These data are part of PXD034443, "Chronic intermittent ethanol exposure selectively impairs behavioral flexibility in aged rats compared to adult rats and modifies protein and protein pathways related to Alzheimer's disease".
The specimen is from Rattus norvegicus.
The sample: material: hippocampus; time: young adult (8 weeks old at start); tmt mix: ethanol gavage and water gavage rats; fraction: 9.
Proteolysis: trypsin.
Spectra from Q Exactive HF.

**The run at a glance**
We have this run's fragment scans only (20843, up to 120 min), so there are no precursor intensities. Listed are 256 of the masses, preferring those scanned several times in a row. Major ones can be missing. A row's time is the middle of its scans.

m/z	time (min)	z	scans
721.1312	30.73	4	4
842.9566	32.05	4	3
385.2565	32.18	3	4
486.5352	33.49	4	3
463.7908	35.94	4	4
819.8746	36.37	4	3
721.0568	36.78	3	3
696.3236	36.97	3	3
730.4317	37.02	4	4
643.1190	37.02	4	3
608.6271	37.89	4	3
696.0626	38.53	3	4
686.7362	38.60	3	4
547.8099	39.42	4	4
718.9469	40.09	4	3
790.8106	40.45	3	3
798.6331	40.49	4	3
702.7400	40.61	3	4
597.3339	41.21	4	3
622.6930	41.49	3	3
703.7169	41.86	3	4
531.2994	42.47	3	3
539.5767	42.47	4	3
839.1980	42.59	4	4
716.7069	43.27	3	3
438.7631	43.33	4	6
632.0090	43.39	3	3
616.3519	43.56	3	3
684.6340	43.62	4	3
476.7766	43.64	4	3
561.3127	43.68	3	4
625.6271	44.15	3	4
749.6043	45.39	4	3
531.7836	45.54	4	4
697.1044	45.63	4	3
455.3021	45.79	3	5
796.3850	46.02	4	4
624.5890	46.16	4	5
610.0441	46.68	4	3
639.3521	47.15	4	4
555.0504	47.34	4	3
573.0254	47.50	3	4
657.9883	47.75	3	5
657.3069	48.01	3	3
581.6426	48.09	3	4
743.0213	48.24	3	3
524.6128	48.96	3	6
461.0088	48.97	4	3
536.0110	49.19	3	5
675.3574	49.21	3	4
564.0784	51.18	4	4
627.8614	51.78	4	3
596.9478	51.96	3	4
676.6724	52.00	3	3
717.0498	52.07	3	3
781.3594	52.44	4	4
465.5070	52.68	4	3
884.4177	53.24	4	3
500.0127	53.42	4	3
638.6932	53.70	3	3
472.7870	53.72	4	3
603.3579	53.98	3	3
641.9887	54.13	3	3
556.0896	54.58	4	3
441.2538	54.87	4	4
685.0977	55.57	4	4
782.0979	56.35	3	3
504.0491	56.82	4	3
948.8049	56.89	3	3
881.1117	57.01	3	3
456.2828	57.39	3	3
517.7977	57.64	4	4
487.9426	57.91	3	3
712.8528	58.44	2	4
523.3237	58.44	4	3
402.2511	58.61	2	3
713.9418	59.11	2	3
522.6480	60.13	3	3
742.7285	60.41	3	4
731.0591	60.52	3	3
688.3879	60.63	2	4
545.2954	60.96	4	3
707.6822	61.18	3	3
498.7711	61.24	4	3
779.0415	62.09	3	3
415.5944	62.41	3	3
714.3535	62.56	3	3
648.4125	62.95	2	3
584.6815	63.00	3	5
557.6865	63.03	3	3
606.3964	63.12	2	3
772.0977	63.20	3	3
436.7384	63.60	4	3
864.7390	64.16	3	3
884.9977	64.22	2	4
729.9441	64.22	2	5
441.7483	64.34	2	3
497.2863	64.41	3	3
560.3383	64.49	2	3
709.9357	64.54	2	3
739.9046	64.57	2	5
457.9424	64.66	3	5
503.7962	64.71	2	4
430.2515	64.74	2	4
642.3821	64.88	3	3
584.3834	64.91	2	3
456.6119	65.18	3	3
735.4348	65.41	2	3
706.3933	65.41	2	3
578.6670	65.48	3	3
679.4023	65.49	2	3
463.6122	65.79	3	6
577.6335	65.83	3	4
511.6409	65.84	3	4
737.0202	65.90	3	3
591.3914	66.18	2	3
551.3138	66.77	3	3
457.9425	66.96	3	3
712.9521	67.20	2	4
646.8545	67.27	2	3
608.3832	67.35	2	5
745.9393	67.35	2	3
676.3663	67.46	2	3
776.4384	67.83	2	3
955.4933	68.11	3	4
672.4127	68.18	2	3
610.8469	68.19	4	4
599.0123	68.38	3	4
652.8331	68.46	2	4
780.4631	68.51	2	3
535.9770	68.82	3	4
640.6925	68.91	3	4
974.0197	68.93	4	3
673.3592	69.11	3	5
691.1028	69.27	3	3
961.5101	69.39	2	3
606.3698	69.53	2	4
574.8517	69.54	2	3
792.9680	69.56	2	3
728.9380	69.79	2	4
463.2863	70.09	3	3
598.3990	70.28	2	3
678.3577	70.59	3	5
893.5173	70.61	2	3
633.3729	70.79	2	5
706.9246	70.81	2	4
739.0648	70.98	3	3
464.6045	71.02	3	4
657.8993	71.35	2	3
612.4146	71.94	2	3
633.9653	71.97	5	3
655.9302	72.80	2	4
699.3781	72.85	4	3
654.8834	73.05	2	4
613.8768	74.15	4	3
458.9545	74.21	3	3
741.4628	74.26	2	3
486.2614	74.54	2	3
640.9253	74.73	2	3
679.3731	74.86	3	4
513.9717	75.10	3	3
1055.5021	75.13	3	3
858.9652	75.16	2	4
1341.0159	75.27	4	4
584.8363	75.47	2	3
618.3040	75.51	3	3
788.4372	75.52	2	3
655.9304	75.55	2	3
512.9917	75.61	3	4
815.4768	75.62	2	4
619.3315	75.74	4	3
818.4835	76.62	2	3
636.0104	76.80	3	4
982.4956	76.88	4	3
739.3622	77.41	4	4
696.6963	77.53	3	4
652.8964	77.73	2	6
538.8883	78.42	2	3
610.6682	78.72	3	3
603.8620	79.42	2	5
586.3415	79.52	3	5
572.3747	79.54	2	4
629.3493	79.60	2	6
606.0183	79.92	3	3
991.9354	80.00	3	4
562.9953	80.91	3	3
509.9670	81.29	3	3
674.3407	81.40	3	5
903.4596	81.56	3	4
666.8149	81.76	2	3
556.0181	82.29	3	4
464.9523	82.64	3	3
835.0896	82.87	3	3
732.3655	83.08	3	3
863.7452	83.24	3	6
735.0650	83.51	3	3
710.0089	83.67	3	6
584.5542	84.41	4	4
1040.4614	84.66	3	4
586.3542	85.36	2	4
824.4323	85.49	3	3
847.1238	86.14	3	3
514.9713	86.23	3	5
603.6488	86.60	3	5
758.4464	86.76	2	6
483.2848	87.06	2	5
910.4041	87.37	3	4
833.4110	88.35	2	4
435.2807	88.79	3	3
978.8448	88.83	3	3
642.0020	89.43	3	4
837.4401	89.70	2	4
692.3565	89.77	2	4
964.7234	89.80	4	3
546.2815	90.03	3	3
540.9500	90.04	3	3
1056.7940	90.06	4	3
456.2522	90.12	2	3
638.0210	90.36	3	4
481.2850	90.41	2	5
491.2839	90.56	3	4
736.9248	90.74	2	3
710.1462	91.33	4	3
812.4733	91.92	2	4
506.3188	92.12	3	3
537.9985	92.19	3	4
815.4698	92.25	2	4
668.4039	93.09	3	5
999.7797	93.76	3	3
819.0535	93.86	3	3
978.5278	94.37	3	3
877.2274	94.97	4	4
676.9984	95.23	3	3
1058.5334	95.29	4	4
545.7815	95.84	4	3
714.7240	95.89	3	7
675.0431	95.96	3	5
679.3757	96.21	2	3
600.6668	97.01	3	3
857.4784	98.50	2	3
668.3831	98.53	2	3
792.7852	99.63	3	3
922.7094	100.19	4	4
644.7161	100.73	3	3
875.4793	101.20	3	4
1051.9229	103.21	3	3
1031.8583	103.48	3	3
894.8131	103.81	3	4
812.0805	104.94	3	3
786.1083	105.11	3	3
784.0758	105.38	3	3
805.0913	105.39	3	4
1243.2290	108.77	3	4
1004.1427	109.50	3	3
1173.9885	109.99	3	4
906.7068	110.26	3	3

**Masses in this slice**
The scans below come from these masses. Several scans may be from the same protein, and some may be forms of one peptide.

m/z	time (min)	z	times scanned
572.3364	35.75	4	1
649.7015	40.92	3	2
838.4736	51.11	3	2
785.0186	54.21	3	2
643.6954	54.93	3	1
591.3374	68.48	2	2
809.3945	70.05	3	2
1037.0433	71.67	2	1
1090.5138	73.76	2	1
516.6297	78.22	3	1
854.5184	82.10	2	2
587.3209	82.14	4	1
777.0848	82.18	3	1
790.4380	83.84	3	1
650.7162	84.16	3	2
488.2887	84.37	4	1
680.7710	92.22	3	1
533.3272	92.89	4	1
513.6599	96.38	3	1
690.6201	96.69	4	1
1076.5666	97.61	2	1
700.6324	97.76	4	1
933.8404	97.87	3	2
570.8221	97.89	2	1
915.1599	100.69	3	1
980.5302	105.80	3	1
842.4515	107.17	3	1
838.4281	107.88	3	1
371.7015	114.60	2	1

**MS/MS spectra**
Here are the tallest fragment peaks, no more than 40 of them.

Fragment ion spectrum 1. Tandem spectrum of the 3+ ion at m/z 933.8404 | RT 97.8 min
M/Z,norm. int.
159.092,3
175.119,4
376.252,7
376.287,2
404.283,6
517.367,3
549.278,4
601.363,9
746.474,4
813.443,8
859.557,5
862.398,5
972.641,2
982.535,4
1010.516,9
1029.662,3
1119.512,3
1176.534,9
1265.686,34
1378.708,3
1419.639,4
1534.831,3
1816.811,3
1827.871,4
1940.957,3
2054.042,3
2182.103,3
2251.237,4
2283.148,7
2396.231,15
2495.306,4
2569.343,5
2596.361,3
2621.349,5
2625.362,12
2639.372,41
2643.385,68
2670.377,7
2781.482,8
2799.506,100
Fragment matches:
175.119 → y1
376.287 → a1
404.283 → b1
517.367 → b2
549.278 → y4
746.474 → b4
859.557 → b5
972.641 → b6
1010.516 → y8
1029.662 → b7
1265.686 → y10
1534.831 → b11
1827.871 → y15
1940.957 → y16
2054.042 → y17
2182.103 → y18
2251.237 → b17
2283.148 → y19
2396.231 → y20
2799.506 → precursor
Best hit: (+304.21)-VLTQLLGMVC(+57.02)DVRPQVHPNYR, probability 99%
Protein: V-type proton ATPase subunit G (Atp6v1g2, F7EMR7)

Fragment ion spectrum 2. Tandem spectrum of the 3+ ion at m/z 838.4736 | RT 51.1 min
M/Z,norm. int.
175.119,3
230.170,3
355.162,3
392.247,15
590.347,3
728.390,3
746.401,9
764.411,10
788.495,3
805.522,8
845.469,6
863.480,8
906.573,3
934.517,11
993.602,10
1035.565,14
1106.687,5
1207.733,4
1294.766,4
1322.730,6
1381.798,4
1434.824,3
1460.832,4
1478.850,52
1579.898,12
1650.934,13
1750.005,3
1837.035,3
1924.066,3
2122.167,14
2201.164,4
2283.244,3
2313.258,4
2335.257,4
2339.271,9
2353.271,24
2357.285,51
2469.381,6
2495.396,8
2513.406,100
Fragment matches:
175.119 → y1
392.247 → b1
590.347 → b3
746.401 → b5-H2O
764.411 → b5
788.495 → y4-NH3
805.522 → y4
845.469 → b6-H2O
863.480 → b6
906.573 → y5
934.517 → b7
993.602 → y6
1035.565 → b8
1106.687 → y7
1207.733 → y8
1294.766 → y9
1381.798 → y10
1460.832 → y11-H2O
1478.850 → y11
1579.898 → y12
1650.934 → y13
1750.005 → y14
1837.035 → y15
1924.066 → y16
2122.167 → y18
2513.406 → precursor
Best hit: (+304.21)-SPTSSVATPSSTISTPTK(+304.21)R, probability 99%
Protein: Connector enhancer of kinase suppressor of ras 2 (Cnksr2, Q9Z1T4)

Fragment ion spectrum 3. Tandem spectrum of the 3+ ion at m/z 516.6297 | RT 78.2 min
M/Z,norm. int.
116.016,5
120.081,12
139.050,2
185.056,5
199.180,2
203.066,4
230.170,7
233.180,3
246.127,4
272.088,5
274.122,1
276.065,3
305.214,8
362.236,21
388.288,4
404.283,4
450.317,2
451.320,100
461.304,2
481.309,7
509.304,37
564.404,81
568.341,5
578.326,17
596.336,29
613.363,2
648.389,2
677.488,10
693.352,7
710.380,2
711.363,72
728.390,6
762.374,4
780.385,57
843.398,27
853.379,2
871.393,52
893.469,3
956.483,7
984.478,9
Fragment matches:
120.081 → immonium F
185.056 → internal SD-H2O
203.066 → internal SD
246.127 → internal C(+57.02)L-CO
274.122 → internal C(+57.02)L
276.065 → internal DC(+57.02)
305.214 → cleaved tag
362.236 → b1
451.320 → y1
481.309 → a2
509.304 → b2
564.404 → y2
568.341 → a3
578.326 → b3-H2O
596.336 → b3
677.488 → y3
693.352 → b4-H2O
711.363 → b4
843.398 → a5
853.379 → b5-H2O
871.393 → b5
956.483 → a6
984.478 → b6
Best hit: (+304.21)-GFSDC(+57.02)LLK(+304.21), probability 99%
Protein: Neuritin (Nrn1, O08957)

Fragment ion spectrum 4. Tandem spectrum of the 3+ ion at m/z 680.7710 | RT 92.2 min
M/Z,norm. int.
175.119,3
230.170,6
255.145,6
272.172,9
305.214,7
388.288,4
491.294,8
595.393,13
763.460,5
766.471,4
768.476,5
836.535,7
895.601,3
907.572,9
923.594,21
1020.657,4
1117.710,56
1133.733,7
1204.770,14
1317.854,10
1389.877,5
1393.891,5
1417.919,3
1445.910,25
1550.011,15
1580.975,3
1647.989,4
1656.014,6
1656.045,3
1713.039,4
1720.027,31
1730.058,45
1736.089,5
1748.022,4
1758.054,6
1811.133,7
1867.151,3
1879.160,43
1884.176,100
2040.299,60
Fragment matches:
175.119 → y1
255.145 → y2-NH3
272.172 → y2
305.214 → cleaved tag
491.294 → b1
595.393 → y5
836.535 → y7
895.601 → a2
907.572 → y8
923.594 → b2
1020.657 → b3
1117.710 → y10
1133.733 → b4
1204.770 → b5
1317.854 → b6
1417.919 → a7
1445.910 → b7
1550.011 → y11
1656.045 → b9
2040.299 → precursor
Best hit: (+304.21)-WK(+304.21)PLALQPLIPR, probability 99%
Protein: Connector enhancer of kinase suppressor of ras 2 (Cnksr2, Q9Z1T4)

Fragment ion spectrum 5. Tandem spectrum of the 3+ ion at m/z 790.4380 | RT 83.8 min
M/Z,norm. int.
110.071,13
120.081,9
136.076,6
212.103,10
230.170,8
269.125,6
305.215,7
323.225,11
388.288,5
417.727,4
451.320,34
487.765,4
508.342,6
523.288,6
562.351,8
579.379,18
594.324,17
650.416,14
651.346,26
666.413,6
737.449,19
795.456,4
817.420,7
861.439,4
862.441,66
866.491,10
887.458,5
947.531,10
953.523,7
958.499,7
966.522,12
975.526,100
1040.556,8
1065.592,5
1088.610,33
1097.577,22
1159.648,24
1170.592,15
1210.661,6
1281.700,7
Fragment matches:
212.103 → internal PN
269.125 → internal GPN
305.215 → cleaved tag
451.320 → y1
523.288 → b2
562.351 → y2-NH3
579.379 → y2
594.324 → b3
650.416 → y3
651.346 → b4
737.449 → y4
862.441 → b6
866.491 → y5
947.531 → a7
953.523 → y6
958.499 → b7-NH3
975.526 → b7
1040.556 → y7
1088.610 → b8
1097.577 → y8
1159.648 → b9
1210.661 → y9
1281.700 → y10
Best hit: (+304.21)-SMAGPNLIAIGSSESAQK(+304.21), probability 99%
Protein: N(G),N(G)-dimethylarginine dimethylaminohydrolase 1 (Ddah1, O08557)

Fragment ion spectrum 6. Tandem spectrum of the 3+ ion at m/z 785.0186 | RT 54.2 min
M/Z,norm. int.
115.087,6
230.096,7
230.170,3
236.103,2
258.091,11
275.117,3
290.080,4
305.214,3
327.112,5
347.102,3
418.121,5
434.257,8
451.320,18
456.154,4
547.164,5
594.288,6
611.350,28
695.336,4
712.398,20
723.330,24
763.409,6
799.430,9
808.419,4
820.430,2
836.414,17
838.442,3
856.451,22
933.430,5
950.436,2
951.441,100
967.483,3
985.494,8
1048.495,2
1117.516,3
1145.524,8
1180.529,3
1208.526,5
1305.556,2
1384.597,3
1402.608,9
Fragment matches:
230.096 → internal PC(+57.02)-CO
258.091 → internal PC(+57.02)
290.080 → internal C(+57.02)E
305.214 → cleaved tag
347.102 → internal C(+57.02)EG
418.121 → internal PC(+57.02)C(+57.02)
434.257 → b1
451.320 → y1
547.164 → internal PC(+57.02)C(+57.02)E
594.288 → b2
611.350 → y2
695.336 → a3
712.398 → y3
723.330 → b3
799.430 → y4
808.419 → a4
836.414 → b4
838.442 → y5-H2O
856.451 → y5
933.430 → b5-H2O
951.441 → b5
967.483 → y6-H2O
985.494 → y6
1048.495 → b6
1145.524 → y7
1180.529 → a7
1208.526 → b7
1305.556 → y8
1384.597 → y9-H2O
1402.608 → y9
Best hit: (+304.21)-EC(+57.02)ELDPC(+57.02)C(+57.02)EGSTC(+57.02)K(+304.21), probability 99%
Protein: ADAM metallopeptidase domain 9 (Adam9, A0ABK0LPS1)

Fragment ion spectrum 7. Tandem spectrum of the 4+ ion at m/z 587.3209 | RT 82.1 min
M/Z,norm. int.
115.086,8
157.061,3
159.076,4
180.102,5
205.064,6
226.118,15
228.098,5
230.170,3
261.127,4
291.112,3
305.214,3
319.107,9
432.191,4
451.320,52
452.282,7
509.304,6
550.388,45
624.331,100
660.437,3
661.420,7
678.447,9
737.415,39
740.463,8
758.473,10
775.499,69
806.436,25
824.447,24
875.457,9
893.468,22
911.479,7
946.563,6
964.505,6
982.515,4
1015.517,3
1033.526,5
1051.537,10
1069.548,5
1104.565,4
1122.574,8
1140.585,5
Fragment matches:
159.076 → internal SA
205.064 → internal M(+15.99)G
226.118 → internal PQ
261.127 → internal IM(+15.99)
305.214 → cleaved tag
319.107 → internal M(+15.99)GN
432.191 → internal IM(+15.99)GN
451.320 → y1
452.282 → b1
509.304 → b2
550.388 → y2
624.331 → b3
660.437 → y3-H2O
661.420 → y3-NH3
678.447 → y3
737.415 → b4
758.473 → y4-NH3
775.499 → y4
806.436 → b5-H2O
824.447 → b5
893.468 → b6-H2O
911.479 → b6
946.563 → y6
964.505 → b7-H2O
982.515 → b7
1051.537 → b8-H2O
1069.548 → b8
1122.574 → b9-H2O
1140.585 → b9
Best hit: (+304.21)-FGDLSSASAIM(+15.99)GNPQVK(+304.21), probability 99%
Protein: Hemoglobin subunit beta-2 (P11517) (or a close relative)

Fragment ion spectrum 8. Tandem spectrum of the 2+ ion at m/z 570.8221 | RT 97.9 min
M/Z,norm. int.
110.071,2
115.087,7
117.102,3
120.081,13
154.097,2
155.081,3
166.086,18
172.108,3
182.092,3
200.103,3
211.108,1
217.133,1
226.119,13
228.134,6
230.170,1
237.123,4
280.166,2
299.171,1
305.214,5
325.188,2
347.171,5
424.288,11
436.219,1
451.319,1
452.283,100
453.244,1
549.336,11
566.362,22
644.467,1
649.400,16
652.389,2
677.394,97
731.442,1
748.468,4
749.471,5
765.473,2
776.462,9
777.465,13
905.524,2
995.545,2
Fragment matches: no ion series assigned
Best hit: no peptide assigned

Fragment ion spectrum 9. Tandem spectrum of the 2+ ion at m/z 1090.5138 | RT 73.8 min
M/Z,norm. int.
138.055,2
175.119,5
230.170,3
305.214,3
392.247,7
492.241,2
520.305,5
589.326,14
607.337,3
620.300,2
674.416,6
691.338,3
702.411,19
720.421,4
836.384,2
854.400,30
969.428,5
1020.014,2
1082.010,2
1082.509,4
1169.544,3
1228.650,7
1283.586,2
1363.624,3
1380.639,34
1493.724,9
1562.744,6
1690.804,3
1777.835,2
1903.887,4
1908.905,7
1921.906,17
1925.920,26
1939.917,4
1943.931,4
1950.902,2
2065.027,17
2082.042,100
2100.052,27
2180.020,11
Fragment matches: no ion series assigned
Best hit: none found

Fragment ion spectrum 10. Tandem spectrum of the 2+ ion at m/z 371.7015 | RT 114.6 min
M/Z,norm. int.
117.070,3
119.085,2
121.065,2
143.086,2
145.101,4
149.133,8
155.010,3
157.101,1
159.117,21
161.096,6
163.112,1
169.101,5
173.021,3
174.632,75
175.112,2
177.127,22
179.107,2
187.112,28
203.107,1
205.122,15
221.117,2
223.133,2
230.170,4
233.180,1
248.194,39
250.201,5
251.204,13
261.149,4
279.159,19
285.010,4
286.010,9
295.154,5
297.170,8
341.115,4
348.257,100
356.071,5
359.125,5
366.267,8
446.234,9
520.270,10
Fragment matches: no ion series assigned
Best hit: none found

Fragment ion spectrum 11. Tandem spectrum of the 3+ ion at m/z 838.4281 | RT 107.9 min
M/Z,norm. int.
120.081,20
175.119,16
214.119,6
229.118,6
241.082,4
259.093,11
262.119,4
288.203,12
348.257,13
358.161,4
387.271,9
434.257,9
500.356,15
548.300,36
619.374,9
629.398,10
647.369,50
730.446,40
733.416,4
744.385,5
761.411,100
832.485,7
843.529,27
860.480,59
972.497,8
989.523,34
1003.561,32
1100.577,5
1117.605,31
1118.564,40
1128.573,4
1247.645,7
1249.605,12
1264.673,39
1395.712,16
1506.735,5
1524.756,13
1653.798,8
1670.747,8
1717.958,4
Fragment matches:
120.081 → immonium F
175.119 → y1
214.119 → internal NV
229.118 → internal VE
241.082 → internal EE-H2O
259.093 → internal EE
262.119 → internal FN
288.203 → y2
358.161 → internal VEE
387.271 → y3
434.257 → b1
500.356 → y4
548.300 → b2
619.374 → a3
629.398 → y5
647.369 → b3
730.446 → y6
733.416 → a4
744.385 → b4-NH3
761.411 → b4
832.485 → a5
843.529 → y7
860.480 → b5
972.497 → b6-NH3
989.523 → b6
1003.561 → y8
1100.577 → y9-NH3
1117.605 → y9
1118.564 → b7
1247.645 → y10-NH3
1249.605 → b8
1264.673 → y10
1395.712 → y11
1506.735 → y12-H2O
1524.756 → y12
1653.798 → y13
1670.747 → b11
Best hit: (+304.21)-ENVNVEEMFNC(+57.02)ITELVLR, probability 99%
Protein: Ras-related protein Rab-35 (Rab35, Q5U316)

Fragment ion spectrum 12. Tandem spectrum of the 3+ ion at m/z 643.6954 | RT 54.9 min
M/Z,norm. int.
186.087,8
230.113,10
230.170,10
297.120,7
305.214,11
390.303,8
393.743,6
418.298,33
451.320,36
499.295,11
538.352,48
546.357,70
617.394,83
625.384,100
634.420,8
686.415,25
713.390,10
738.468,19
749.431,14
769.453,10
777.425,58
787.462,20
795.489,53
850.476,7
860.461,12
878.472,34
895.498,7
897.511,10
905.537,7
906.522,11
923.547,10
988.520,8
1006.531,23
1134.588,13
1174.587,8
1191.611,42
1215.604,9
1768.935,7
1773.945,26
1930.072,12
Fragment matches:
186.087 → internal QG
230.113 → internal TQ
305.214 → cleaved tag
390.303 → a1
418.298 → b1
451.320 → y1
538.352 → y2
546.357 → b2
617.394 → b3
625.384 → y3
738.468 → y4
749.431 → a4
777.425 → b4
795.489 → y5
850.476 → a5
860.461 → b5-H2O
878.472 → b5
905.537 → y6-H2O
906.522 → y6-NH3
923.547 → y6
988.520 → b6-H2O
1006.531 → b6
1134.588 → b7
1174.587 → b8-NH3
1191.611 → b8
Best hit: (+304.21)-IQAC(+57.02)TQQGLSSK(+304.21), probability 99%
Protein: FRY microtubule binding protein (Fry, A0A096MKB4)

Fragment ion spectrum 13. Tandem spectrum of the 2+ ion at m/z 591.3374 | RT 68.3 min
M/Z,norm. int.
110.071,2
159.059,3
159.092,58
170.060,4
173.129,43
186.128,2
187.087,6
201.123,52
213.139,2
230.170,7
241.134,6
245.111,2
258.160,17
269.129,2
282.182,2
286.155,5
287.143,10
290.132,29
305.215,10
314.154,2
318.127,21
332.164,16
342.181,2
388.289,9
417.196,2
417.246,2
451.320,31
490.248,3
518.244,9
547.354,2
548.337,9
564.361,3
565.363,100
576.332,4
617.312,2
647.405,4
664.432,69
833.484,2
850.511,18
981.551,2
Fragment matches:
159.092 → immonium W
173.129 → a2
201.123 → b2
258.160 → internal WV-CO
286.155 → internal WV
290.132 → internal MW-CO
305.215 → cleaved tag
314.154 → b3-H2O
318.127 → internal MW
332.164 → b3
417.196 → internal MWV
417.246 → y4-NH3++
451.320 → y1
490.248 → a4
518.244 → b4
547.354 → y2-H2O
548.337 → y2-NH3
565.363 → y2
617.312 → b5
647.405 → y3-NH3
664.432 → y3
833.484 → y4-NH3
850.511 → y4
981.551 → y5
Best hit: SLMWVNK(+304.21), probability 98%
Protein: CB1 cannabinoid receptor-interacting protein 1 (Cnrip1, Q5M7A7)

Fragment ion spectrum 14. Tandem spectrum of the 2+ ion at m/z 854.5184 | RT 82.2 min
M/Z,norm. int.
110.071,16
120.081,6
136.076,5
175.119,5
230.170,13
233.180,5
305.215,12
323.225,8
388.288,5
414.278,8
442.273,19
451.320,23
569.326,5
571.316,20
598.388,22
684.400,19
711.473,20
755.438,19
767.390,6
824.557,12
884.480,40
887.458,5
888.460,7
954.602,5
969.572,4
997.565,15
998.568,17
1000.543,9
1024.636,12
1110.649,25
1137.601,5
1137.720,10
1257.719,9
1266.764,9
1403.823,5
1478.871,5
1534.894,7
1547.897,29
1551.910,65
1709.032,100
Fragment matches:
110.071 → immonium H
120.081 → immonium F
305.215 → cleaved tag
414.278 → a1
442.273 → b1
451.320 → y1
571.316 → b2
598.388 → y2
684.400 → b3
711.473 → y3
755.438 → b4
824.557 → y4
884.480 → b5
969.572 → a6
997.565 → b6
998.568 → b6 isotope
1024.636 → y6
1110.649 → b7
1137.720 → y7
1257.719 → b8
1266.764 → y8
Best hit: (+304.21)-HELAEIIFK(+304.21), probability 99%
Protein: Small ribosomal subunit protein uS17m (Mrps17, A6J0Q4)

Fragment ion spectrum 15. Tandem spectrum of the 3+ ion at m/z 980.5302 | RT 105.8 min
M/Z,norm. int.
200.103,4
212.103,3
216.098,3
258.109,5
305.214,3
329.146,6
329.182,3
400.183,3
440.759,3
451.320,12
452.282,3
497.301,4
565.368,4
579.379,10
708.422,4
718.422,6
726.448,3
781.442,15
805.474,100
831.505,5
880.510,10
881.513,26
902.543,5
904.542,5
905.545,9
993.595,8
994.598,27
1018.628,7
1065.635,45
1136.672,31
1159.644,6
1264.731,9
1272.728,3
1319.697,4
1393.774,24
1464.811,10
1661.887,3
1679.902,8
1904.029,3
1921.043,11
Fragment matches:
305.214 → cleaved tag
451.320 → y1
579.379 → y2
718.422 → b3
726.448 → y3
831.505 → b4
902.543 → b5
1159.644 → b7
1272.728 → b8
Best hit: (+304.21)-WLNLAQELPNITNEDSAFQK(+304.21), probability 90%
Protein: Regulator of microtubule dynamics protein 3 (Rmdn3, Q66H15)

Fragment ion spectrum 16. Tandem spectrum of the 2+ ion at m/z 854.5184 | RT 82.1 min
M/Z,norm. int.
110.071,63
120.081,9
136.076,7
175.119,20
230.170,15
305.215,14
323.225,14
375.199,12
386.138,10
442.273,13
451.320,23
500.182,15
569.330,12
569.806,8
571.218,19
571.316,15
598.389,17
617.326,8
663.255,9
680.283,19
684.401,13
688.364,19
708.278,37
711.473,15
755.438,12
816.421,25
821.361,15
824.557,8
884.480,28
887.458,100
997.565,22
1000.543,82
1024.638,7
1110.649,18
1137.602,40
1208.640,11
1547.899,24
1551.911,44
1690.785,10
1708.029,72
Same precursor as scan 14 and at about the same time. The peaks in common include scan 14's b5, b6, b7, y1, y2, y3, y4 and y6.
Fragment matches:
110.071 → immonium H
120.081 → immonium F
305.215 → cleaved tag
442.273 → b1
451.320 → y1
571.316 → b2
598.389 → y2
684.401 → b3
711.473 → y3
755.438 → b4
824.557 → y4
884.480 → b5
997.565 → b6
1024.638 → y6
1110.649 → b7
1708.029 → precursor
Best hit: (+304.21)-HELAEIIFK(+304.21), probability 99%
Protein: Small ribosomal subunit protein uS17m (Mrps17, A6J0Q4)

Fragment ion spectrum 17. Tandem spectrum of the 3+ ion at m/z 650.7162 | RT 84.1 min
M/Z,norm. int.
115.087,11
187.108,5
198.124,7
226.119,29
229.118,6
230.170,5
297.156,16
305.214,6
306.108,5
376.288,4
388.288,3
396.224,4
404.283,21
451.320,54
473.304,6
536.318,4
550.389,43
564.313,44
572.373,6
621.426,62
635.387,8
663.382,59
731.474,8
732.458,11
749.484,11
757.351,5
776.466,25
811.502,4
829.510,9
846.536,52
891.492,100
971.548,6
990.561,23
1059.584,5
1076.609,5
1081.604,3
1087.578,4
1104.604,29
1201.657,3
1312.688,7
Fragment matches:
198.124 → internal PQ-CO
226.119 → internal PQ
229.118 → internal LD
297.156 → internal PQA
305.214 → cleaved tag
376.288 → a1
396.224 → internal PQAV
404.283 → b1
451.320 → y1
536.318 → a2
550.389 → y2
564.313 → b2
621.426 → y3
635.387 → a3
663.382 → b3
731.474 → y4-H2O
732.458 → y4-NH3
749.484 → y4
776.466 → b4
829.510 → y5-NH3
846.536 → y5
891.492 → b5
990.561 → b6
1076.609 → a7
1087.578 → b7-NH3
1104.604 → b7
1201.657 → b8
1312.688 → b9-NH3
Best hit: (+304.21)-VC(+57.02)VLDVNPQAVK(+304.21), probability 99%
Protein: MAGUK p55 subfamily member 2 (Mpp2, D3ZAA9)

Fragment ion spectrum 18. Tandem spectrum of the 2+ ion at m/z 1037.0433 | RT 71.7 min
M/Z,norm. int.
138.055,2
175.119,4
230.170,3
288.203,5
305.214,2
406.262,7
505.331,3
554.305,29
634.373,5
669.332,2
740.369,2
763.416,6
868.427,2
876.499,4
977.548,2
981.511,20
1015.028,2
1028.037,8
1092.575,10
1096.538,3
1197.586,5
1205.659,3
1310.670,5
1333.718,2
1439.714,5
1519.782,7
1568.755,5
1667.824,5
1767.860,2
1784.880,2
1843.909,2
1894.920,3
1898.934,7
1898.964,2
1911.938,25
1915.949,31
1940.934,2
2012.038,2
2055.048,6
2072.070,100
Fragment matches:
175.119 → y1
288.203 → y2
305.214 → cleaved tag
406.262 → b1
505.331 → b2
554.305 → y4
634.373 → b3
669.332 → y5
740.369 → y6
763.416 → b4
868.427 → y7
876.499 → b5
977.548 → b6
981.511 → y8
1028.037 → precursor-H2O++
1092.575 → b7
1096.538 → y9
1197.586 → y10
1205.659 → b8
1310.670 → y11
1333.718 → b9
1439.714 → y12
1519.782 → b11
1568.755 → y13
1667.824 → y14
1767.860 → b13-H2O
1898.964 → b14
Best hit: (+304.21)-TVEELTDLQADHELR, probability 99%
Protein: Cilia- and flagella-associated protein 418 (Cfap418, Q6AY71)

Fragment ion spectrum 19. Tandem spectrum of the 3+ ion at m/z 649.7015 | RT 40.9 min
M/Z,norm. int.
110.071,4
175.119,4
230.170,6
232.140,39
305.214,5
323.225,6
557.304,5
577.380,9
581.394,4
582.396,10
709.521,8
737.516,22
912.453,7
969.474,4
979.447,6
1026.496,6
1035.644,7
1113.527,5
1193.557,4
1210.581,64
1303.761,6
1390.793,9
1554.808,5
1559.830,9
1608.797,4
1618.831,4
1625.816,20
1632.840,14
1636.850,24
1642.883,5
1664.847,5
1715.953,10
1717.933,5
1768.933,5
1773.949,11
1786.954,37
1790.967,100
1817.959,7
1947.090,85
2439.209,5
Fragment matches:
175.119 → y1
232.140 → y2
305.214 → cleaved tag
557.304 → y5
709.521 → a1
737.516 → b1
912.453 → y9
969.474 → y10
1026.496 → y11
1035.644 → b5
1113.527 → y12
1193.557 → y13-NH3
1210.581 → y13
1303.761 → b8
1390.793 → b9
1715.953 → b12
1947.090 → precursor
Best hit: (+304.21)-K(+304.21)PSGGPGNSPLDGR, probability 99%
Protein: Rho guanine nucleotide exchange factor 17 (Arhgef17, A0A0G2JXT9)

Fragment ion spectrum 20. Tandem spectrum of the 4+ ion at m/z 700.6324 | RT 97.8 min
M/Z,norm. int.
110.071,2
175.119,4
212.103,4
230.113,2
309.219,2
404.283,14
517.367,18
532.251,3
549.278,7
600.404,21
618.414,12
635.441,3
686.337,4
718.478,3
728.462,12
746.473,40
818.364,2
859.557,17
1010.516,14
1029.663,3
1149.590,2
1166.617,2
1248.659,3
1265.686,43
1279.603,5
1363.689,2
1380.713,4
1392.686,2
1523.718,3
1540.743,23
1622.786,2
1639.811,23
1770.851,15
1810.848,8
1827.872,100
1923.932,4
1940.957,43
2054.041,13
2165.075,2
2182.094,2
The same neutral mass as scan 1, at another charge and at about the same time. Shared peaks include that scan's y1, y4, y8, y10, y15, y16, y17 and y18.
Fragment matches:
110.071 → immonium H
175.119 → y1
212.103 → internal PN
230.113 → internal TQ
404.283 → b1
517.367 → b2
532.251 → y4-NH3
549.278 → y4
600.404 → b3-H2O
618.414 → b3
686.337 → y5
718.478 → a4
728.462 → b4-H2O
746.473 → b4
859.557 → b5
1010.516 → y8
1029.663 → b7
1149.590 → y9-NH3
1166.617 → y9
1248.659 → y10-NH3
1265.686 → y10
1363.689 → y11-NH3
1380.713 → y11
1523.718 → y12-NH3
1540.743 → y12
1622.786 → y13-NH3
1639.811 → y13
1770.851 → y14
1810.848 → y15-NH3
1827.872 → y15
1923.932 → y16-NH3
1940.957 → y16
2054.041 → y17
2165.075 → y18-NH3
2182.094 → y18
Best hit: (+304.21)-VLTQLLGMVC(+57.02)DVRPQVHPNYR, probability 99%
Protein: V-type proton ATPase subunit G (Atp6v1g2, F7EMR7)

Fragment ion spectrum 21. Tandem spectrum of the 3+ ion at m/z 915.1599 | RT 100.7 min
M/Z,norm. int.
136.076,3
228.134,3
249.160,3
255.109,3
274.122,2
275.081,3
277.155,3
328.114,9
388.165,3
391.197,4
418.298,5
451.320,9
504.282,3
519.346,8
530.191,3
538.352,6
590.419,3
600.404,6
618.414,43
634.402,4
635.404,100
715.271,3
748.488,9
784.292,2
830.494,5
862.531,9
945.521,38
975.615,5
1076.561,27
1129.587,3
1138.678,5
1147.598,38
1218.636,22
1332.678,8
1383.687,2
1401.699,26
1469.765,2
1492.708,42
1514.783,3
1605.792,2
Fragment matches:
136.076 → immonium Y
228.134 → internal LN
249.160 → internal IY-CO
274.122 → internal C(+57.02)I
275.081 → internal NC(+57.02)
277.155 → internal IY
328.114 → internal PDD
388.165 → internal NC(+57.02)I
391.197 → internal YLN
418.298 → b1
451.320 → y1
504.282 → internal IYLN
519.346 → b2
530.191 → internal PDDMA
538.352 → y2
590.419 → a3
600.404 → b3-H2O
618.414 → b3
635.404 → y3
748.488 → y4
830.494 → b5
862.531 → y5
945.521 → b6
975.615 → y6
1076.561 → b7
1129.587 → b8-H2O
1138.678 → y7
1147.598 → b8
1218.636 → b9
1332.678 → b10
1492.708 → b11
1605.792 → b12
Best hit: (+304.21)-LTVPDDMAANC(+57.02)IYLNIPSK(+304.21), probability 99%
Protein: N(G),N(G)-dimethylarginine dimethylaminohydrolase 1 (Ddah1, O08557)

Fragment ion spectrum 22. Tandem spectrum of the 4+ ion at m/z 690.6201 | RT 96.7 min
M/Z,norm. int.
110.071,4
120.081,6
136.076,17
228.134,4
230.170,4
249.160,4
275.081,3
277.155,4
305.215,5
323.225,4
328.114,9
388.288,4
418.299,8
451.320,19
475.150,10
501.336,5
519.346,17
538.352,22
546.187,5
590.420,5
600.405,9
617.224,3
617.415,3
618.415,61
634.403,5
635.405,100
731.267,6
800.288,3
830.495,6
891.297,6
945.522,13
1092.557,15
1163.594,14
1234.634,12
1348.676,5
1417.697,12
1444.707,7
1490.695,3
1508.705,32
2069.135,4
Against scan 21, this peptide measures about 15.99 Da heavier. Shared peaks include that scan's b1, b2, b3, b5, b6, y1, y2 and y3. Shifted by that mass: scan 21's b7 to 1092.557, b8 to 1163.594, b9 to 1234.634, b10 to 1348.676, b11 to 1508.705.
Fragment matches:
136.076 → immonium Y
228.134 → internal LN
249.160 → internal IY-CO
275.081 → internal NC(+57.02)
277.155 → internal IY
305.215 → cleaved tag
328.114 → internal PDD
418.299 → b1
451.320 → y1
475.150 → internal PDDM(+15.99)
501.336 → b2-H2O
519.346 → b2
538.352 → y2
546.187 → internal PDDM(+15.99)A
590.420 → a3
600.405 → b3-H2O
617.224 → internal PDDM(+15.99)AA
618.415 → b3
635.405 → y3
830.495 → b5
945.522 → b6
1092.557 → b7
1163.594 → b8
1234.634 → b9
1348.676 → b10
1444.707 → b11-CH4SO
1490.695 → b11-H2O
1508.705 → b11
Best hit: (+304.21)-LTVPDDM(+15.99)AANC(+57.02)IYLNIPSK(+304.21), probability 99%
Protein: N(G),N(G)-dimethylarginine dimethylaminohydrolase 1 (Ddah1, O08557)

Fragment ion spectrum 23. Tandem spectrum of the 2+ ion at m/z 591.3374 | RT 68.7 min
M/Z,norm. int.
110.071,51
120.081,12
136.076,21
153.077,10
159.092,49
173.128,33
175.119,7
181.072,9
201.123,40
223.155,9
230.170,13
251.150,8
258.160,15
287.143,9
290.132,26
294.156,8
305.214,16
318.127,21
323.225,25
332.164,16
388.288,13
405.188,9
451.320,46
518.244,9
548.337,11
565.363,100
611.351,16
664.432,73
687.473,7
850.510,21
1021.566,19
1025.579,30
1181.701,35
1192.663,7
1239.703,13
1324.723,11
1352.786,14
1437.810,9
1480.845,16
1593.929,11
The same precursor as scan 13 and at about the same time. Shared peaks include scan 13's b2, b3, b4, y1, y2, y3 and y4.
Fragment matches:
159.092 → immonium W
173.128 → a2
201.123 → b2
290.132 → internal MW-CO
305.214 → cleaved tag
318.127 → internal MW
332.164 → b3
451.320 → y1
518.244 → b4
548.337 → y2-NH3
565.363 → y2
664.432 → y3
850.510 → y4
Best hit: SLMWVNK(+304.21), probability 98%
Protein: CB1 cannabinoid receptor-interacting protein 1 (Cnrip1, Q5M7A7)

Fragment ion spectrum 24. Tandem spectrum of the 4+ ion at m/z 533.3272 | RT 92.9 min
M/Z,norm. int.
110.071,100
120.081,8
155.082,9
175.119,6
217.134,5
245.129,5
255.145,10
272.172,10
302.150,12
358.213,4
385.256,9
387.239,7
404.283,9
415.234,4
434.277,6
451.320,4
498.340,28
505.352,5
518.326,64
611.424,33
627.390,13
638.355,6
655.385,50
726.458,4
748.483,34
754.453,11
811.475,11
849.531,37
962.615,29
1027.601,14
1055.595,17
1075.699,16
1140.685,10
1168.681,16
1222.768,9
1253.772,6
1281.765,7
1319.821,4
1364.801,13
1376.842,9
Fragment matches:
110.071 → immonium H
120.081 → immonium F
155.082 → internal GP
175.119 → y1
217.134 → internal PF-CO
245.129 → internal PF
255.145 → y2-NH3
272.172 → y2
302.150 → internal GPF
358.213 → internal PFL
385.256 → y3
404.283 → b1
415.234 → internal GPFL
498.340 → y4
518.326 → b2
611.424 → y5
627.390 → a3
638.355 → b3-NH3
655.385 → b3
726.458 → a4
748.483 → y6
754.453 → b4
811.475 → b5
849.531 → y7
962.615 → y8
1027.601 → a7
1055.595 → b7
1075.699 → y9
1140.685 → a8
1168.681 → b8
1222.768 → y10
1253.772 → a9
1281.765 → b9
1319.821 → y11
1364.801 → b10-H2O
1376.842 → y12
Best hit: (+304.21)-VNHVGPFLLTHLLLPR, probability 99%
Protein: Dehydrogenase/reductase 13 (Dhrs13, A0ABK0LED0)

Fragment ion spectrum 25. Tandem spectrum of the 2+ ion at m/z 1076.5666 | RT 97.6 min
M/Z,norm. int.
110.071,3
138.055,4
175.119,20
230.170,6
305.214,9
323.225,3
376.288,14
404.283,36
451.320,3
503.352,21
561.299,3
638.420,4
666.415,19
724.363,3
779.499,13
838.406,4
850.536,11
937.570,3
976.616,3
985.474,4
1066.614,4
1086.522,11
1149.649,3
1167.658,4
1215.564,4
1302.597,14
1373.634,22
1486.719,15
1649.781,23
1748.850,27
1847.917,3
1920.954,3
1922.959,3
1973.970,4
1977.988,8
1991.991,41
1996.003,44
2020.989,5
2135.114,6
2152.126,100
Fragment matches:
175.119 → y1
305.214 → cleaved tag
376.288 → a1
404.283 → b1
503.352 → b2
561.299 → y5
638.420 → a3
666.415 → b3
724.363 → y6
779.499 → b4
838.406 → y7
850.536 → b5
937.570 → b6
985.474 → y8
1066.614 → b7
1086.522 → y9
1149.649 → b8-H2O
1167.658 → b8
1215.564 → y10
1302.597 → y11
1373.634 → y12
1486.719 → y13
1649.781 → y14
1748.850 → y15
2152.126 → precursor
Best hit: (+304.21)-VVYLASETFNYSAIDR, probability 99%
Protein: Phosphatidylinositol 4-kinase type 2-alpha (Pi4k2a, Q99M64)

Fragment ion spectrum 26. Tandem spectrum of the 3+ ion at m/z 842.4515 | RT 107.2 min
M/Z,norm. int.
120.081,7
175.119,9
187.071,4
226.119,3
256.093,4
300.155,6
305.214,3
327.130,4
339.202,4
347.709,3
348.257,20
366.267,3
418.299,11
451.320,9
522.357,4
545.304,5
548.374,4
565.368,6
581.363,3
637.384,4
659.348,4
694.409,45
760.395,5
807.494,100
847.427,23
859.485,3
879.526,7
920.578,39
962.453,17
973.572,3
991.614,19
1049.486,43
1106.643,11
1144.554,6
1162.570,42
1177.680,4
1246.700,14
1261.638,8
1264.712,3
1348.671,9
Fragment matches:
120.081 → immonium F
175.119 → y1
187.071 → internal AD
300.155 → internal LAD
305.214 → cleaved tag
418.299 → b1
545.304 → y5
565.368 → b2
659.348 → y6
694.409 → b3
760.395 → y7
807.494 → b4
847.427 → y8
920.578 → b5
962.453 → y9
991.614 → b6
1049.486 → y10
1106.643 → b7
1144.554 → y11-H2O
1162.570 → y11
1177.680 → b8
1246.700 → b9-H2O
1261.638 → y12
1264.712 → b9
1348.671 → y13
Best hit: (+304.21)-IFELLADASVISDSTNGALER, probability 99%
Protein: FRY microtubule binding protein (Fry, A0A096MKB4)

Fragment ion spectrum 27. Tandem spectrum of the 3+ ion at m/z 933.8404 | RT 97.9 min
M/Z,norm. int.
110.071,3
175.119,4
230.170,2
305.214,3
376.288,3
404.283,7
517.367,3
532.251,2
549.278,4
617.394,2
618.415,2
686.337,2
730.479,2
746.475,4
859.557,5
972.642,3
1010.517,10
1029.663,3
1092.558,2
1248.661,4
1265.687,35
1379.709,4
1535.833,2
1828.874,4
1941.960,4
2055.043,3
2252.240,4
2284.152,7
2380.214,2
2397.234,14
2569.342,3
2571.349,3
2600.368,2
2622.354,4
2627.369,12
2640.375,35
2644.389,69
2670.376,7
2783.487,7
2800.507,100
Same precursor as scan 1 and at about the same time. Recurring here: that scan's b4, b5, b6, b7, y1, y4, y8 and y10.
Fragment matches:
110.071 → immonium H
175.119 → y1
305.214 → cleaved tag
376.288 → a1
404.283 → b1
517.367 → b2
532.251 → y4-NH3
549.278 → y4
618.415 → b3
686.337 → y5
746.475 → b4
859.557 → b5
972.642 → b6
1010.517 → y8
1029.663 → b7
1248.661 → y10-NH3
1265.687 → y10
Best hit: (+304.21)-VLTQLLGMVC(+57.02)DVRPQVHPNYR, probability 99%
Protein: V-type proton ATPase subunit G (Atp6v1g2, F7EMR7)

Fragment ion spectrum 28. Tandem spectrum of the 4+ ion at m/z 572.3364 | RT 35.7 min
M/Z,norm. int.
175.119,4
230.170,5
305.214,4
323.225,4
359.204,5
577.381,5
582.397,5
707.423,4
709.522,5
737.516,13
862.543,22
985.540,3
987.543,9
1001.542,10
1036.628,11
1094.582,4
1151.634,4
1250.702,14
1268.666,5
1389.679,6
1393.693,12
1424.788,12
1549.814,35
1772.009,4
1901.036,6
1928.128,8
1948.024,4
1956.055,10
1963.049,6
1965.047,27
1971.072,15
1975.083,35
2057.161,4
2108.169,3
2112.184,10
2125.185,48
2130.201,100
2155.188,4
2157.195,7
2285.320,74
Fragment matches:
175.119 → y1
305.214 → cleaved tag
359.204 → y3
709.522 → a1
737.516 → b1
862.543 → y5
1036.628 → b4
1151.634 → y8
1250.702 → y9
1424.788 → b8
1549.814 → y12
1928.128 → b10
Best hit: (+304.21)-K(+304.21)PSDVSSDAK(+304.21)PSR, probability 99%
Protein: Papillary renal cell carcinoma (Translocation-associated) (Predicted) (Prcc, A0A9K3Y8G4)

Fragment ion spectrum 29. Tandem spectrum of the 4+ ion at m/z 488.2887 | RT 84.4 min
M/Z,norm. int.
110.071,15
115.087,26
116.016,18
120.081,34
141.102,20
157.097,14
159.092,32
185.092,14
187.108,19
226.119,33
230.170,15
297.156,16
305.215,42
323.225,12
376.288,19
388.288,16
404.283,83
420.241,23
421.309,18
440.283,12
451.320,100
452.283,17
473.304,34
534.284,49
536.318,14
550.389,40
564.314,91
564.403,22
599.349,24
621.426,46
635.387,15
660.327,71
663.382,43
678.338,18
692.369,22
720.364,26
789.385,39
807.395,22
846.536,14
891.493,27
Same neutral mass as scan 17, in a different charge state and at about the same time. Shared peaks include scan 17's b1, b2, b3, b5, y1, y2, y3 and y5.
Fragment matches:
226.119 → internal PQ
297.156 → internal PQA
305.215 → cleaved tag
376.288 → a1
404.283 → b1
451.320 → y1
536.318 → a2
550.389 → y2
564.314 → b2
621.426 → y3
635.387 → a3
663.382 → b3
846.536 → y5
891.493 → b5
Best hit: (+304.21)-VC(+57.02)VLDVNPQAVK(+304.21), probability 99%
Protein: MAGUK p55 subfamily member 2 (Mpp2, D3ZAA9)

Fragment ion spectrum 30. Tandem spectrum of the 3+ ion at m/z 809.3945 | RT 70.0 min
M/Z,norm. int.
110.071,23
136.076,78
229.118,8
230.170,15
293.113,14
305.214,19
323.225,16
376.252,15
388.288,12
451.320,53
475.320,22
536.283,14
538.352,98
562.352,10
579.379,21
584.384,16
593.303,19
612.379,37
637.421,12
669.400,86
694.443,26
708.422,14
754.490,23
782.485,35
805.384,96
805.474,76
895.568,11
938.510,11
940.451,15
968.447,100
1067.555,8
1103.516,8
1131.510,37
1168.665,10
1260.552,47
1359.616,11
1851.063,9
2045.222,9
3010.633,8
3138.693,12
Fragment matches:
136.076 → immonium Y
229.118 → internal EV
293.113 → internal YE
305.214 → cleaved tag
376.252 → b1
451.320 → y1
536.283 → b2
538.352 → y2
593.303 → b3
637.421 → y3
694.443 → y4
805.384 → b5
938.510 → y6
940.451 → a6
968.447 → b6
1067.555 → y7
1103.516 → a7
1131.510 → b7
1260.552 → b8
1359.616 → b9
Best hit: (+304.21)-AC(+57.02)GPDYYEVEEDGVSK(+304.21), probability 99%
Protein: Receptor protein-tyrosine kinase (Egfr, A0ABK0LZB0)

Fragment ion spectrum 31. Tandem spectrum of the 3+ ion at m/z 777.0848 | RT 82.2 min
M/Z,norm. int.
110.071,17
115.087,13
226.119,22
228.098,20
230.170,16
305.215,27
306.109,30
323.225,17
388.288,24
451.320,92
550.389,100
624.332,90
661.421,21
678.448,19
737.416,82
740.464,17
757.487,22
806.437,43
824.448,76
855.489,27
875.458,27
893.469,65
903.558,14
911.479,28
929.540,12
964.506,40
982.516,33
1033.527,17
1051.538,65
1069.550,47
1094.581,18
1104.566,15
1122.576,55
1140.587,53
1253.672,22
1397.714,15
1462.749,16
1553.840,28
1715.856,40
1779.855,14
Compared with scan 7, the neutral mass is about 17.02 Da lighter. Recurring here: that scan's b5, b6, b7, b8, b9, y1, y2 and y3. Moved by the same mass: that scan's y6 to 929.540.
Fragment matches:
226.119 → internal PQ
305.215 → cleaved tag
451.320 → y1
550.389 → y2
624.332 → b3
661.421 → y3-NH3
678.448 → y3
737.416 → b4
757.487 → y4-H2O
806.437 → b5-H2O
824.448 → b5
855.489 → y5-NH3
893.469 → b6-H2O
911.479 → b6
929.540 → y6
964.506 → b7-H2O
982.516 → b7
1051.538 → b8-H2O
1069.550 → b8
1122.576 → b9-H2O
1140.587 → b9
1253.672 → b10
1715.856 → b15-CH4SO
1779.855 → b15
Best hit: (+304.21)-FGDLSSASAIM(+15.99)GN(-17.03)PQVK(+304.21), probability 70%
Protein: Hemoglobin subunit beta-2 (P11517) (or a close relative), if the peptide is right

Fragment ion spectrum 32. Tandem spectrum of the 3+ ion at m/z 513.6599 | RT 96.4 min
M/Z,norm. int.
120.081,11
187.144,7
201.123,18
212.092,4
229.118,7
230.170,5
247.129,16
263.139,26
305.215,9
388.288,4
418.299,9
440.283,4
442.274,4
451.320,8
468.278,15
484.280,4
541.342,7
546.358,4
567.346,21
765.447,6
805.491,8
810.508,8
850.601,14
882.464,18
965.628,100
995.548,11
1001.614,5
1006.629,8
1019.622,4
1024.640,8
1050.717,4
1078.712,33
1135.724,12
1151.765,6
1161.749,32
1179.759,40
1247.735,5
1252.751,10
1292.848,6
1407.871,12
Fragment matches:
229.118 → y2-H2O
247.129 → y2
305.215 → cleaved tag
418.299 → b1
850.601 → b2
965.628 → b3
1050.717 → a4
1078.712 → b4
1151.765 → a5
1161.749 → b5-H2O
1179.759 → b5
1292.848 → b6
1407.871 → b7
Best hit: (+304.21)-LK(+304.21)DITLDI, probability 50%; or (+304.21)-LK(+304.21)DLTLDI, probability 50%
The sequence fits with Ile and with Leu.
Protein: RNA ligase 1 (Q6AXM9)

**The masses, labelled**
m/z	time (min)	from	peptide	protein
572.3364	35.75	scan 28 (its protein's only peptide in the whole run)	(+304.21)-K(+304.21)PSDVSSDAK(+304.21)PSR	Prcc (rests on one peptide)
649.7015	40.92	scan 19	(+304.21)-K(+304.21)PSGGPGNSPLDGR	Arhgef17
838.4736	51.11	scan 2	(+304.21)-SPTSSVATPSSTISTPTK(+304.21)R	Cnksr2
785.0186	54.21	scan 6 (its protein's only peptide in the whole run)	(+304.21)-EC(+57.02)ELDPC(+57.02)C(+57.02)EGSTC(+57.02)K(+304.21)	Adam9 (rests on one peptide)
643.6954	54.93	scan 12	(+304.21)-IQAC(+57.02)TQQGLSSK(+304.21)	Fry
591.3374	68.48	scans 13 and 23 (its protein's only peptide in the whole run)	SLMWVNK(+304.21)	Cnrip1 (rests on one peptide)
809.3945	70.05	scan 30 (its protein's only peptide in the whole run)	(+304.21)-AC(+57.02)GPDYYEVEEDGVSK(+304.21)	Egfr (rests on one peptide)
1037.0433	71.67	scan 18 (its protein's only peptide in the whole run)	(+304.21)-TVEELTDLQADHELR	Cfap418 (rests on one peptide)
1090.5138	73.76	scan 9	unknown	-
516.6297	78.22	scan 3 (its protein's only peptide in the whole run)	(+304.21)-GFSDC(+57.02)LLK(+304.21)	Nrn1 (rests on one peptide)
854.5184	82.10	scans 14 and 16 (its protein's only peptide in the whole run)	(+304.21)-HELAEIIFK(+304.21)	Mrps17 (rests on one peptide)
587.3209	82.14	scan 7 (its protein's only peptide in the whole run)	(+304.21)-FGDLSSASAIM(+15.99)GNPQVK(+304.21)	Hemoglobin subunit beta-2 (P11517) (or a close relative) (rests on one peptide)
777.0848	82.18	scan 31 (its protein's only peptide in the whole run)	(+304.21)-FGDLSSASAIM(+15.99)GN(-17.03)PQVK(+304.21) (uncertain)	Hemoglobin subunit beta-2 (P11517) (or a close relative), if the peptide is right (rests on one peptide)
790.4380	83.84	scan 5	(+304.21)-SMAGPNLIAIGSSESAQK(+304.21)	Ddah1
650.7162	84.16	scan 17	(+304.21)-VC(+57.02)VLDVNPQAVK(+304.21)	Mpp2
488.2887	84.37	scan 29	(+304.21)-VC(+57.02)VLDVNPQAVK(+304.21)	Mpp2
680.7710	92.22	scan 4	(+304.21)-WK(+304.21)PLALQPLIPR	Cnksr2
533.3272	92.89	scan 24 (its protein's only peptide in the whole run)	(+304.21)-VNHVGPFLLTHLLLPR	Dhrs13 (rests on one peptide)
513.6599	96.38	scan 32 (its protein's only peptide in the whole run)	(+304.21)-LK(+304.21)DITLDI (I or L uncertain)	RNA ligase 1 (Q6AXM9) (rests on one peptide)
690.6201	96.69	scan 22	(+304.21)-LTVPDDM(+15.99)AANC(+57.02)IYLNIPSK(+304.21)	Ddah1
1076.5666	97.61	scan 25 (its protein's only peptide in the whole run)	(+304.21)-VVYLASETFNYSAIDR	Pi4k2a (rests on one peptide)
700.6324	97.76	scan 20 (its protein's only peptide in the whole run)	(+304.21)-VLTQLLGMVC(+57.02)DVRPQVHPNYR	Atp6v1g2 (rests on one peptide)
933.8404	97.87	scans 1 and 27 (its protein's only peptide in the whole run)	(+304.21)-VLTQLLGMVC(+57.02)DVRPQVHPNYR	Atp6v1g2 (rests on one peptide)
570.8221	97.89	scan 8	unknown	-
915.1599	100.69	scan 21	(+304.21)-LTVPDDMAANC(+57.02)IYLNIPSK(+304.21)	Ddah1
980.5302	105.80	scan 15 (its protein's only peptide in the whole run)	(+304.21)-WLNLAQELPNITNEDSAFQK(+304.21)	Rmdn3 (rests on one peptide)
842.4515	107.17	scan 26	(+304.21)-IFELLADASVISDSTNGALER	Fry
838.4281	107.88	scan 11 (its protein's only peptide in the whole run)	(+304.21)-ENVNVEEMFNC(+57.02)ITELVLR	Rab35 (rests on one peptide)
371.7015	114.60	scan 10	unknown	-

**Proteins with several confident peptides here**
- Scans 2 and 4: 2 peptides of Connector enhancer of kinase suppressor of ras 2 (Cnksr2, Q9Z1T4). These scans cover residues 313-343 of its 1032 residues.
- Scans 5, 21 and 22: 2 peptides of N(G),N(G)-dimethylarginine dimethylaminohydrolase 1 (Ddah1, O08557). These scans cover residues 179-196 and 212-230 of its 285 residues.
- Scans 12 and 26: 2 peptides of FRY microtubule binding protein (Fry, A0A096MKB4). These scans cover residues 1080-1100 and 2050-2061 of its 3056 residues.